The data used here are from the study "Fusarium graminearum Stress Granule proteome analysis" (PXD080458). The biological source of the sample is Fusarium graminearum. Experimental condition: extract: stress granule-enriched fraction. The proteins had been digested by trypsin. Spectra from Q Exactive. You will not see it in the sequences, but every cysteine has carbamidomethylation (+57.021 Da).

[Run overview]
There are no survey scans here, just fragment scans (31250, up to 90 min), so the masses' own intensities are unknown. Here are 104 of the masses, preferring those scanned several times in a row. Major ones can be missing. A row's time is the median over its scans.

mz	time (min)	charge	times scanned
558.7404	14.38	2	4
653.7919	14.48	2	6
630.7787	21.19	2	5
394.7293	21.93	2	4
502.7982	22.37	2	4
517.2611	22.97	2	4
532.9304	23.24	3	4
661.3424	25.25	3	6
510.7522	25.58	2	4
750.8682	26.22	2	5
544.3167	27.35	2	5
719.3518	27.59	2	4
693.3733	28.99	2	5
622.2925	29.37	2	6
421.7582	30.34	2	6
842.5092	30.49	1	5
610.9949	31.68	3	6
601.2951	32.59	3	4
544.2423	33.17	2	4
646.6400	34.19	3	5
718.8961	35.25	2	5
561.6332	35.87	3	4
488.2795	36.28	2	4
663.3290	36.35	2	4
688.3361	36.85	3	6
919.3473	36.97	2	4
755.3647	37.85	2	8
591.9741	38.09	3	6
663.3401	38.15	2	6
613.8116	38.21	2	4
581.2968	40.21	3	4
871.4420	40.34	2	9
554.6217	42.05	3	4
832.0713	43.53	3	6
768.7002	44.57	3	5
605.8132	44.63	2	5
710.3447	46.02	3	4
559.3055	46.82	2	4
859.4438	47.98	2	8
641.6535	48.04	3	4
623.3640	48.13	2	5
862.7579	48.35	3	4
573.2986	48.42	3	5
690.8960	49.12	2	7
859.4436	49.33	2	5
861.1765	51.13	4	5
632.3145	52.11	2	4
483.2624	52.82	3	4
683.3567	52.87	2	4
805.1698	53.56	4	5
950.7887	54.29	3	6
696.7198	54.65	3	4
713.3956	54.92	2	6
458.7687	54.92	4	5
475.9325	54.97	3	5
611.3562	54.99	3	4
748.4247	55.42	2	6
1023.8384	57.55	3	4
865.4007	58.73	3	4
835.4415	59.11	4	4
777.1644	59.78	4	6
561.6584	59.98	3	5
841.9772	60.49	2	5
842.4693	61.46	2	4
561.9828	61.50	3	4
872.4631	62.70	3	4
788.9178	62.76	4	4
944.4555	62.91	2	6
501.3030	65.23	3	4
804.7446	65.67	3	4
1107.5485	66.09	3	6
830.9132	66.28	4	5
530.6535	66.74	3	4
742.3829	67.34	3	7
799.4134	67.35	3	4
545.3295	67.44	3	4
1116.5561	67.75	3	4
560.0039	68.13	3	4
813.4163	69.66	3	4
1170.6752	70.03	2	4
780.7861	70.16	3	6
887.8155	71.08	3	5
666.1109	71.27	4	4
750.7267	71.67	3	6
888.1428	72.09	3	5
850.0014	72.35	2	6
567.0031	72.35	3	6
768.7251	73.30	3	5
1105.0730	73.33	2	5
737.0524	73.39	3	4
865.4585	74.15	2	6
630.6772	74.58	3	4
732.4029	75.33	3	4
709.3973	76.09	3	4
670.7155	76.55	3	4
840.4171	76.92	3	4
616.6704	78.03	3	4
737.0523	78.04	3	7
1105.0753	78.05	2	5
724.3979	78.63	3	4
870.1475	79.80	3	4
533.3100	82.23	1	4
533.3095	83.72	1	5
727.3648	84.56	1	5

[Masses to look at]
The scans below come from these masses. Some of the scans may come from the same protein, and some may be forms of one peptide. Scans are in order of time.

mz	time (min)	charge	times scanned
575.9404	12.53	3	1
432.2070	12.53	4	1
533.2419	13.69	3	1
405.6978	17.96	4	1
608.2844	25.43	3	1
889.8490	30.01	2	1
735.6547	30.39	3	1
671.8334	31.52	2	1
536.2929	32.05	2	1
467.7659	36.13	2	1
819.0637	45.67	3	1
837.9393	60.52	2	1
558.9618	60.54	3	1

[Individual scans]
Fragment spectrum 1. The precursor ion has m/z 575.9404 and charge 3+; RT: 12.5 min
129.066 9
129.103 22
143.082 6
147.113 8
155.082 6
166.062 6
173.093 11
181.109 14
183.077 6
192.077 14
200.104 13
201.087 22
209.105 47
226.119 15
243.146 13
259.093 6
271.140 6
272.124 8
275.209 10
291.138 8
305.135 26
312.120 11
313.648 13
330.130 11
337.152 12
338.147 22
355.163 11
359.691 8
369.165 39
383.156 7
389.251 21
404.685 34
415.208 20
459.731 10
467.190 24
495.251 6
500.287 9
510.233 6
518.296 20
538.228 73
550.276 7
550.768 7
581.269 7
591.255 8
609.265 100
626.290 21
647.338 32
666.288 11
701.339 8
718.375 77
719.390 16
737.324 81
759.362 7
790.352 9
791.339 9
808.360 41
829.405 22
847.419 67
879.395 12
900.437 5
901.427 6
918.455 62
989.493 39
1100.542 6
Interpretation: AHEEAAQAAEAEENKK (99%)
Matched peaks:
147.113 y1
275.209 y2
389.251 y3
518.296 y4
647.338 y5
718.375 y6
359.691 y6^2+
847.419 y7
918.455 y8
459.731 y8^2+
989.493 y9
495.251 y9^2+
759.362 y14^2+
209.105 b2
338.147 b3
467.190 b4
538.228 b5
609.265 b6
305.135 b6^2+
737.324 b7
369.165 b7^2+
808.360 b8
404.685 b8^2+
879.395 b9
790.352 b15^2+
129.103 y1-H2O
500.287 y4-H2O
829.405 y7-H2O
415.208 y7-H2O^2+
900.437 y8-H2O
901.427 y8-NH3
550.276 y10-H2O^2+
550.768 y10-NH3^2+
591.255 b6-H2O
791.339 b8-NH3
181.109 a2
510.233 a5
581.269 a6
143.082 int AA
173.093 int EA-CO
183.077 int EA-H2O
200.104 int AQ
201.087 int EA
243.146 int NK
259.093 int EE
271.140 int AAQ
272.124 int EAA
312.120 int EEA-H2O
330.130 int EEA

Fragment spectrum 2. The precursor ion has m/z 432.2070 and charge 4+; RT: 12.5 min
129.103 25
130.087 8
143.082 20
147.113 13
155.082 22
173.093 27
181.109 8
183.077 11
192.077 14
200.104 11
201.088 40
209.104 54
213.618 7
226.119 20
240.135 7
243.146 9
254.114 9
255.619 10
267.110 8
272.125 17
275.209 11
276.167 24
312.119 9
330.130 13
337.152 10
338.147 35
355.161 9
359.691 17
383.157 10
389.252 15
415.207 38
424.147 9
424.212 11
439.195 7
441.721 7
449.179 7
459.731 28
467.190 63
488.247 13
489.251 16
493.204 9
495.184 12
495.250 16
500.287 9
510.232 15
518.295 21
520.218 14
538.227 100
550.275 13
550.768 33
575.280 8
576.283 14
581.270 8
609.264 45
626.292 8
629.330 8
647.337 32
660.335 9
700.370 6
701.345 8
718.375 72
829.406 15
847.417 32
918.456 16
The same neutral mass as scan 1, in a different charge state and at about the same time. The peaks in common include that scan's y4, y5, y6, y6^2+, y7, y8, y8^2+ and y9^2+.
Interpretation: AHEEAAQAAEAEENKK (99%)
Matched peaks:
147.113 y1
275.209 y2
389.252 y3
518.295 y4
647.337 y5
718.375 y6
359.691 y6^2+
847.417 y7
424.212 y7^2+
918.456 y8
459.731 y8^2+
495.250 y9^2+
209.104 b2
338.147 b3
467.190 b4
538.227 b5
609.264 b6
129.103 y1-H2O
130.087 y1-NH3
500.287 y4-H2O
629.330 y5-H2O
700.370 y6-H2O
701.345 y6-NH3
829.406 y7-H2O
415.207 y7-H2O^2+
550.275 y10-H2O^2+
550.768 y10-NH3^2+
449.179 b4-H2O
520.218 b5-H2O
181.109 a2
439.195 a4
510.232 a5
581.270 a6
143.082 int AA
173.093 int EA-CO
183.077 int EA-H2O
200.104 int AQ
201.088 int EA
243.146 int NK
254.114 int EAA-H2O
267.110 int HE
272.125 int EAA
312.119 int EEA-H2O
330.130 int EEA

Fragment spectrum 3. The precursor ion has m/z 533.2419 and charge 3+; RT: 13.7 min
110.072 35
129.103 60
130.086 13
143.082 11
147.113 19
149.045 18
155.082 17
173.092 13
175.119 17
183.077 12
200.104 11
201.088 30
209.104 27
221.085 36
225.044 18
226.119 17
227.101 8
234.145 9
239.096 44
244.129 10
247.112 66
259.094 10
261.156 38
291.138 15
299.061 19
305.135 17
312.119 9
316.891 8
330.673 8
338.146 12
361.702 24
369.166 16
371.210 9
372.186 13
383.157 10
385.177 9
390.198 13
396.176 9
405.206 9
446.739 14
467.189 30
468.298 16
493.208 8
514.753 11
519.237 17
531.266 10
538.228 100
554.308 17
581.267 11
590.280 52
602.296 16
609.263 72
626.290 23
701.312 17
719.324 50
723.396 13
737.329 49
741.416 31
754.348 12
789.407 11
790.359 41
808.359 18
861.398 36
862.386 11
Relative to scan 2, this peptide measures about 128.10 Da lighter. Recurring here: that scan's b2, b3, b4, b5, b6 and y1. Shifted by that mass: that scan's y3 to 261.156 (y2 here), y4 to 390.198 (y3 here), y5 to 519.237 (y4 here), y6 to 590.280 (y5 here), y7 to 719.324 (y6 here).
Interpretation: AHEEAAQAAEAEENK (99%)
Matched peaks:
147.113 y1
261.156 y2
390.198 y3
519.237 y4
590.280 y5
719.324 y6
790.359 y7
861.398 y8
209.104 b2
338.146 b3
467.189 b4
538.228 b5
609.263 b6
305.135 b6^2+
737.329 b7
369.166 b7^2+
808.359 b8
129.103 y1-H2O
130.086 y1-NH3
244.129 y2-NH3
372.186 y3-H2O
701.312 y6-H2O
581.267 a6
143.082 int AA
173.092 int EA-CO
183.077 int EA-H2O
200.104 int AQ
201.088 int EA
259.094 int EE
110.072 immonium H

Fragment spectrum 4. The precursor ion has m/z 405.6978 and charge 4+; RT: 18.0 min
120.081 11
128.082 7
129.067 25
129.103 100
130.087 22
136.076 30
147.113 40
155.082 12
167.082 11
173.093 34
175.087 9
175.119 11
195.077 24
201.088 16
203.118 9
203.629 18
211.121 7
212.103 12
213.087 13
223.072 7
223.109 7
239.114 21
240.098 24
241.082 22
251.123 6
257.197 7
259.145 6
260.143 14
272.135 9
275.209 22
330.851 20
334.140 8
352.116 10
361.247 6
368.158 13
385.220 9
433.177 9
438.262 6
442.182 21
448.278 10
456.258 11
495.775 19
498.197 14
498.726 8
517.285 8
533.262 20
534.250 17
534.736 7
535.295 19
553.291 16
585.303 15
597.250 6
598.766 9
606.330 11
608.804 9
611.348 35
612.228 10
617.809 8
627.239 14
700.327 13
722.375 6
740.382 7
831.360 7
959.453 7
Interpretation: QQEEDDRLAEMKK (99%)
Matched peaks:
147.113 y1
275.209 y2
203.629 y3^2+
535.295 y4
606.330 y5
438.262 y7^2+
495.775 y8^2+
330.851 y8^3+
553.291 y9^2+
617.809 y10^2+
129.103 y1-H2O
130.087 y1-NH3
257.197 y2-H2O
517.285 y4-H2O
259.145 y4-H2O^2+
608.804 y10-H2O^2+
239.114 b2-H2O
240.098 b2-NH3
368.158 b3-H2O
612.228 b5-H2O
442.182 b7-H2O^2+
498.726 b8-H2O^2+
534.250 b9-H2O^2+
534.736 b9-NH3^2+
598.766 b10-H2O^2+
385.220 int DRL
456.258 int DRLA

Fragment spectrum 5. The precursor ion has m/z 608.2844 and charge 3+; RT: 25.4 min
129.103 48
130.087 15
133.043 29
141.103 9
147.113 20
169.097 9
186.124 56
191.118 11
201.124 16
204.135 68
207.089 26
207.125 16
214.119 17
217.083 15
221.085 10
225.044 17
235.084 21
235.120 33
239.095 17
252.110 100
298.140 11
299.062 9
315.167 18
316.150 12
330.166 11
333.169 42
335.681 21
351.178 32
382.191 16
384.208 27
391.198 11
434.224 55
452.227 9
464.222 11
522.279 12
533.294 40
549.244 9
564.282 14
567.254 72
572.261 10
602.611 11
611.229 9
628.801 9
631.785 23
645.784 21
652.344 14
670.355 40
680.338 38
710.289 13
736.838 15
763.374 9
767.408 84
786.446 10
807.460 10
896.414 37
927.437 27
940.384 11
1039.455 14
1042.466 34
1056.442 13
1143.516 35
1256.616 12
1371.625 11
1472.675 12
Interpretation: HNVTDLTDCPHVTEGK (99%)
Matched peaks:
147.113 y1
204.135 y2
434.224 y4
533.294 y5
670.355 y6
335.681 y6^2+
767.408 y7
384.208 y7^2+
927.437 y8
464.222 y8^2+
1042.466 y9
1143.516 y10
572.261 y10^2+
628.801 y11^2+
1371.625 y12
1472.675 y13
736.838 y13^2+
252.110 b2
351.178 b3
452.227 b4
567.254 b5
680.338 b6
391.198 b7^2+
896.414 b8
1056.442 b9
645.784 b11^2+
129.103 y1-H2O
130.087 y1-NH3
186.124 y2-H2O
315.167 y3-H2O
316.150 y3-NH3
652.344 y6-H2O
235.084 b2-NH3
333.169 b3-H2O
549.244 b5-H2O
763.374 b7-H2O
382.191 b7-H2O^2+
602.611 precursor-NH3^3+
201.124 int VT
207.125 int PH-CO
214.119 int NV
217.083 int TD
235.120 int PH
330.166 int TDL
564.282 int PHVTE
133.043 immonium C(cam)

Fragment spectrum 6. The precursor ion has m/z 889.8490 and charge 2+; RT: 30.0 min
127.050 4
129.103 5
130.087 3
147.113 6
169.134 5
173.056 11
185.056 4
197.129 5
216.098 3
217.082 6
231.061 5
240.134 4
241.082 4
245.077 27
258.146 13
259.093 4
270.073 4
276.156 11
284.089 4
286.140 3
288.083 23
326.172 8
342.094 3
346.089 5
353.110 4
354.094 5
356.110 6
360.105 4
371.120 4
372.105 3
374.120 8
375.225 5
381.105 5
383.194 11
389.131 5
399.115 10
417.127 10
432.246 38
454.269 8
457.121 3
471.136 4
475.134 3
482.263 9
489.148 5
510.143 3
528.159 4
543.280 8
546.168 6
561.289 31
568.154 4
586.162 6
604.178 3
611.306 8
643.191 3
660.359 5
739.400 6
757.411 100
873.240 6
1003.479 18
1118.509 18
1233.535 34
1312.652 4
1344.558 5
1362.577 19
Interpretation: GDDEEDDDMPVEGVEK (99%)
Matched peaks:
147.113 y1
276.156 y2
375.225 y3
432.246 y4
561.289 y5
660.359 y6
757.411 y7
1003.479 y9
1118.509 y10
1233.535 y11
1362.577 y12
173.056 b2
288.083 b3
417.127 b4
546.168 b5
129.103 y1-H2O
130.087 y1-NH3
258.146 y2-H2O
543.280 y5-H2O
739.400 y7-H2O
1344.558 y12-H2O
270.073 b3-H2O
399.115 b4-H2O
528.159 b5-H2O
643.191 b6-H2O
873.240 b8-H2O
389.131 a4
169.134 int PV-CO
197.129 int PV
217.082 int DE-CO
231.061 int DD
241.082 int EE-H2O
245.077 int DE
259.093 int EE
286.140 int VEG
326.172 int PVE
342.094 int DDE-H2O
346.089 int DDD
356.110 int DEE-H2O
360.105 int DDE
374.120 int DEE
383.194 int PVEG
475.134 int EDDD
482.263 int PVEGV
489.148 int DDEE
611.306 int PVEGVE

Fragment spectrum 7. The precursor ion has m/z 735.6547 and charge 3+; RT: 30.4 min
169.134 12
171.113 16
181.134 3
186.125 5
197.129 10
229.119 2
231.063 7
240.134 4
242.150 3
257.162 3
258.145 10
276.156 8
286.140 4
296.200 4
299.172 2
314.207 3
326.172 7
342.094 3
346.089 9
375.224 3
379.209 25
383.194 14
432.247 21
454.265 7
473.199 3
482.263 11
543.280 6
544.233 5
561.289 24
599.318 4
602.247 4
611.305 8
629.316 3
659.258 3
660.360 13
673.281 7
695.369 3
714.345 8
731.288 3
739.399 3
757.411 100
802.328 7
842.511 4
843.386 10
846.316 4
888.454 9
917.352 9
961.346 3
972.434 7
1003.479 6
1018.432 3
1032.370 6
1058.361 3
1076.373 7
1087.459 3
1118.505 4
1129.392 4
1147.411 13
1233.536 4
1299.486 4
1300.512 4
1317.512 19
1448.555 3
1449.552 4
Relative to scan 6, the neutral mass is about 426.26 Da heavier. The peaks in common include that scan's y3, y4, y5, y6, y7, y9, y10 and y11. Shifted by that mass: that scan's b2 to 599.318 (b7 here), b3 to 714.345 (b8 here), b4 to 843.386 (b9 here), b5 to 972.434 (b10 here).
Interpretation: GLAGKGDDEEDDDMPVEGVEK (99%)
Matched peaks:
276.156 y2
375.224 y3
432.247 y4
561.289 y5
660.360 y6
757.411 y7
379.209 y7^2+
888.454 y8
1003.479 y9
1118.505 y10
1233.536 y11
171.113 b2
242.150 b3
299.172 b4
599.318 b7
714.345 b8
843.386 b9
972.434 b10
1087.459 b11
544.233 b11^2+
1317.512 b13
659.258 b13^2+
1448.555 b14
258.145 y2-H2O
543.280 y5-H2O
739.399 y7-H2O
673.281 y12-NH3^2+
169.134 int PV-CO
186.125 int GK
197.129 int PV
229.119 int VE
231.063 int DD
257.162 int AGK
286.140 int VEG
326.172 int PVE
346.089 int DDD
383.194 int PVEG
482.263 int PVEGV
611.305 int PVEGVE
1449.552 b14 13C

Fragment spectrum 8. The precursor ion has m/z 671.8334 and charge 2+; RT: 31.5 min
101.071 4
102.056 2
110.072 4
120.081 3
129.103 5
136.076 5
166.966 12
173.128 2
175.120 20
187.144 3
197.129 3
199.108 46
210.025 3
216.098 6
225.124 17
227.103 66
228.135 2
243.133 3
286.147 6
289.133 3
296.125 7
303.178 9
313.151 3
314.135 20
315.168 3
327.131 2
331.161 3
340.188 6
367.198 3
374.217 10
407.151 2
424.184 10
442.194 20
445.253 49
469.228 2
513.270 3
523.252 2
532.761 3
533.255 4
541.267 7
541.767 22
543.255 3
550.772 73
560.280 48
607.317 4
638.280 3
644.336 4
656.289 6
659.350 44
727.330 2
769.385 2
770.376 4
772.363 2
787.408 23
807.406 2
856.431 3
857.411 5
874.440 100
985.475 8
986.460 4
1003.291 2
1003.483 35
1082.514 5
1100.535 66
Interpretation: [+42.0106]-SLPESQVDAAQR (99%)
Matched peaks:
175.120 y1
303.178 y2
374.217 y3
445.253 y4
560.280 y5
659.350 y6
787.408 y7
874.440 y8
1003.483 y9
1100.535 y10
550.772 y10^2+
607.317 y11^2+
243.133 b2
340.188 b3
469.228 b4
543.255 y5-NH3
770.376 y7-NH3
856.431 y8-H2O
857.411 y8-NH3
985.475 y9-H2O
986.460 y9-NH3
541.767 y10-H2O^2+
225.124 b2-H2O
102.056 a1
199.108 int PE-CO
216.098 int SQ
227.103 int PE
228.135 int QV
296.125 int PES-H2O
314.135 int PES
315.168 int SQV
442.194 int PESQ
656.289 int PESQVD
101.071 immonium Q

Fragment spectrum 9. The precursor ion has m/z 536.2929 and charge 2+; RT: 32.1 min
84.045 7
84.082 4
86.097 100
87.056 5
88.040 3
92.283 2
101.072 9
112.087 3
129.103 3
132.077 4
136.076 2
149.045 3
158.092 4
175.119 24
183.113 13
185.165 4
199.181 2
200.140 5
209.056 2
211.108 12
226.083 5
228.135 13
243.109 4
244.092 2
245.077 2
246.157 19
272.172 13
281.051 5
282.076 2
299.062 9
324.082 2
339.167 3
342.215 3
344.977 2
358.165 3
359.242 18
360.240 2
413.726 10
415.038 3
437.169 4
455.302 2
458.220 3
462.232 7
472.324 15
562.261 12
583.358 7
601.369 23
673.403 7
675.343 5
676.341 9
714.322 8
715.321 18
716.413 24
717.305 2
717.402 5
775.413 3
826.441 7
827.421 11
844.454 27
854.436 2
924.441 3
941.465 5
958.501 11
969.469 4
Interpretation: LNQDELLAR (99%)
Matched peaks:
175.119 y1
246.157 y2
359.242 y3
472.324 y4
601.369 y5
844.454 y7
958.501 y8
228.135 b2
826.441 b7
158.092 y1-NH3
342.215 y3-NH3
455.302 y4-NH3
583.358 y5-H2O
827.421 y7-NH3
413.726 y7-H2O^2+
941.465 y8-NH3
211.108 b2-NH3
339.167 b3-NH3
200.140 a2
243.109 int NQ
244.092 int QD
245.077 int DE
358.165 int DEL
84.045 immonium E-H2O
86.097 immonium L/I
87.056 immonium N
88.040 immonium D
101.072 immonium Q
112.087 immonium R-NH3

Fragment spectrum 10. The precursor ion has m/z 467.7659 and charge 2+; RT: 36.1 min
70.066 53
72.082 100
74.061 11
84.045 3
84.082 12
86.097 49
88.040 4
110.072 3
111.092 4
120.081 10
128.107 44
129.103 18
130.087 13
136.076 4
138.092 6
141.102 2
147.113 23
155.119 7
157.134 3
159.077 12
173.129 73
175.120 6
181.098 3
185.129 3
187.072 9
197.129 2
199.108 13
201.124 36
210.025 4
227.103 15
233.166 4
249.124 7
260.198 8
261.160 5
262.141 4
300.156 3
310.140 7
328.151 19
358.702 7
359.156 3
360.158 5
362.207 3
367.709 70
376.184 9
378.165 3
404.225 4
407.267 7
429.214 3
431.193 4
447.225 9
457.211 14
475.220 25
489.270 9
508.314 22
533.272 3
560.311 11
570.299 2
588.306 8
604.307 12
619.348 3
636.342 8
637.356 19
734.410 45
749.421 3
Interpretation: VTPETFIK (99%)
Matched peaks:
147.113 y1
260.198 y2
407.267 y3
508.314 y4
637.356 y5
734.410 y6
367.709 y6^2+
201.124 b2
129.103 y1-H2O
130.087 y1-NH3
619.348 y5-H2O
358.702 y6-H2O^2+
173.129 a2
181.098 int TP-H2O
199.108 int TP
227.103 int PE
233.166 int FI-CO
249.124 int TF
261.160 int FI
310.140 int TPE-H2O
328.151 int TPE
360.158 int ETF-H2O
362.207 int TFI
378.165 int ETF
475.220 int PETF
588.306 int PETFI
70.066 immonium P
72.082 immonium V
74.061 immonium T
84.045 immonium E-H2O
84.082 immonium K-NH3
86.097 immonium L/I
120.081 immonium F
Likely interfering peptide: DALFINDK (2+), giving b2 187.072, y2 262.141, b3 300.156, y3 376.184, b4 447.225, y4 489.270, b5 560.311, y6 749.421

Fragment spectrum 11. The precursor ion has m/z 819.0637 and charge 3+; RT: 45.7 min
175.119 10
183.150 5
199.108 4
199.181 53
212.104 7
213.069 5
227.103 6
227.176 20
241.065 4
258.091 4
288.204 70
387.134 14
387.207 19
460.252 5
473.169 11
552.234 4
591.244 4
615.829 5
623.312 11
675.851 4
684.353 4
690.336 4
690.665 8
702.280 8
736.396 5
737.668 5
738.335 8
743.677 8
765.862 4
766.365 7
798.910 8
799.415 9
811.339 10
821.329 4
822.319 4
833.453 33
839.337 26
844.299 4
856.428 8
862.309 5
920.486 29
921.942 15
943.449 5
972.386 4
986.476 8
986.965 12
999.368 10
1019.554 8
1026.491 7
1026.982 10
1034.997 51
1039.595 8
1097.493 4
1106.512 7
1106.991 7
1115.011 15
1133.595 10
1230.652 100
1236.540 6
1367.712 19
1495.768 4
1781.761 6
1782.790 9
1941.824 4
Interpretation: LICPEMDTQHPNVSPIYGDLR (99%)
Matched peaks:
175.119 y1
288.204 y2
460.252 y4
623.312 y5
736.396 y6
833.453 y7
920.486 y8
1019.554 y9
1133.595 y10
1230.652 y11
615.829 y11^2+
1367.712 y12
684.353 y12^2+
1495.768 y13
798.910 y14^2+
856.428 y15^2+
921.942 y16^2+
986.476 y17^2+
1034.997 y18^2+
690.336 y18^3+
1115.011 y19^2+
743.677 y19^3+
227.176 b2
387.207 b3
1026.982 b18^2+
675.851 y12-NH3^2+
1026.491 y18-NH3^2+
199.181 a2
199.108 int PE-CO
212.104 int PN
227.103 int PE
258.091 int CP
387.134 int CPE
473.169 int PEMD
702.280 int PEMDTQ
690.665 y18^3+ 13C
799.415 y14^2+ 13C

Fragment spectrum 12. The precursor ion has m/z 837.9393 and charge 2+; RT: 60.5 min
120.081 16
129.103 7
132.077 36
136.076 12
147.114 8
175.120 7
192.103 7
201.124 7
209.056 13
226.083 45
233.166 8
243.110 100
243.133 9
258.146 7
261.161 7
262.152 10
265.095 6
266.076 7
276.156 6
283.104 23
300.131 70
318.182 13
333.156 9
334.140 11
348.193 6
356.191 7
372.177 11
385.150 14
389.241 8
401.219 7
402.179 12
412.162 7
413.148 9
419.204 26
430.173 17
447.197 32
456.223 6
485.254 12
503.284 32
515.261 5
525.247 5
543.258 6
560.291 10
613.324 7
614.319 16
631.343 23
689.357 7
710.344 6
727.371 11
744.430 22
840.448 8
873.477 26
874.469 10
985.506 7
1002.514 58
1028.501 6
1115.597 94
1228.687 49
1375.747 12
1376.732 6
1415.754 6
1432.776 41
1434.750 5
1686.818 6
Interpretation: NQGFIIEEIQNLEK (99%)
Matched peaks:
147.114 y1
276.156 y2
389.241 y3
503.284 y4
631.343 y5
744.430 y6
873.477 y7
1002.514 y8
1115.597 y9
1228.687 y10
1375.747 y11
1432.776 y12
243.110 b2
300.131 b3
447.197 b4
560.291 b5
129.103 y1-H2O
258.146 y2-H2O
614.319 y5-NH3
1415.754 y12-NH3
226.083 b2-NH3
283.104 b3-NH3
430.173 b4-NH3
543.258 b5-NH3
419.204 a4
233.166 int FI-CO
243.133 int IE
261.161 int FI
318.182 int GFI
333.156 int QGF
372.177 int IEE
120.081 immonium F

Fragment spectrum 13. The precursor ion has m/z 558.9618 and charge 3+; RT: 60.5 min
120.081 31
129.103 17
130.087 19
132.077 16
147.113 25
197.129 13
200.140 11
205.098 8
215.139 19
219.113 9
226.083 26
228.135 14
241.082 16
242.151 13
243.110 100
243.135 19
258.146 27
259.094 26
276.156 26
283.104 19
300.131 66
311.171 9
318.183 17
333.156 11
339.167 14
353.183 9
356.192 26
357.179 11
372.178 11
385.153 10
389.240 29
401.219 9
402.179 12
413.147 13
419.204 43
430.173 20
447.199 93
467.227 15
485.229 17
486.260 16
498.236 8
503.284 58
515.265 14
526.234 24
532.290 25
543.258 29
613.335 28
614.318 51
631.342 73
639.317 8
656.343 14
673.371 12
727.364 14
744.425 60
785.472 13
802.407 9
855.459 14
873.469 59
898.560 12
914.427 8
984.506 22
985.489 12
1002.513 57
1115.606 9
Same neutral mass as scan 12, in a different charge state and at about the same time. Recurring here: that scan's y2, y3, y4, y5, y6, y7, y8 and y9.
Interpretation: NQGFIIEEIQNLEK (99%)
Matched peaks:
147.113 y1
276.156 y2
389.240 y3
503.284 y4
631.342 y5
744.425 y6
873.469 y7
1002.513 y8
1115.606 y9
243.110 b2
300.131 b3
447.199 b4
673.371 b6
802.407 b7
129.103 y1-H2O
130.087 y1-NH3
258.146 y2-H2O
486.260 y4-NH3
613.335 y5-H2O
614.318 y5-NH3
855.459 y7-H2O
984.506 y8-H2O
985.489 y8-NH3
226.083 b2-NH3
283.104 b3-NH3
430.173 b4-NH3
543.258 b5-NH3
656.343 b6-NH3
914.427 b8-NH3
419.204 a4
200.140 int NL-CO
205.098 int GF
215.139 int IE-CO
228.135 int NL
241.082 int EE-H2O
242.151 int IQ
243.135 int IE
259.094 int EE
318.183 int GFI
333.156 int QGF
339.167 int NLE-H2O
356.192 int IQN
357.179 int NLE
372.178 int IEE
120.081 immonium F

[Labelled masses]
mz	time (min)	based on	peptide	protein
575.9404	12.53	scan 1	AHEEAAQAAEAEENKK	RWD domain-containing protein (A0A2H3FTN2)
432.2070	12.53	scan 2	AHEEAAQAAEAEENKK	RWD domain-containing protein (A0A2H3FTN2)
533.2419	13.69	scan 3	AHEEAAQAAEAEENK	RWD domain-containing protein (A0A2H3FTN2)
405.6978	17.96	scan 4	QQEEDDRLAEMKK	RWD domain-containing protein (A0A2H3FTN2)
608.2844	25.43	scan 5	HNVTDLTDCPHVTEGK	Methyltransferase domain-containing protein (A0A2H3GPN3)
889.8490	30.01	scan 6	GDDEEDDDMPVEGVEK	RWD domain-containing protein (A0A2H3FTN2)
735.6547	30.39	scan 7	GLAGKGDDEEDDDMPVEGVEK	RWD domain-containing protein (A0A2H3FTN2)
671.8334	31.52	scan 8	[+42.0106]-SLPESQVDAAQR	Methyltransferase domain-containing protein (A0A2H3GPN3)
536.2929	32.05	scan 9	LNQDELLAR	Methyltransferase domain-containing protein (A0A2H3GPN3)
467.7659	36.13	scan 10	VTPETFIK	RWD domain-containing protein (A0A2H3FTN2)
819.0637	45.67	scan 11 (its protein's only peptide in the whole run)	LICPEMDTQHPNVSPIYGDLR	Alpha/beta hydrolase fold-3 domain-containing protein (A0A2H3FCV3) (rests on one peptide)
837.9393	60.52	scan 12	NQGFIIEEIQNLEK	Methyltransferase domain-containing protein (A0A2H3GPN3)
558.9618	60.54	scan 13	NQGFIIEEIQNLEK	Methyltransferase domain-containing protein (A0A2H3GPN3)

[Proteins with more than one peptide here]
- Scans 1, 2, 3, 4, 6, 7 and 10: 6 peptides of RWD domain-containing protein (FUG_LOCUS257748, A0A2H3FTN2, Gibberella zeae). These scans cover residues 130-145, 151-158, 172-184 and 202-222 of its 228 residues.
- Scans 5, 8, 9, 12 and 13: 4 peptides of Methyltransferase domain-containing protein (FUG_LOCUS178996, A0A2H3GPN3, Gibberella zeae). These scans cover residues 2-13, 87-95, 102-117 and 196-209 of its 279 residues.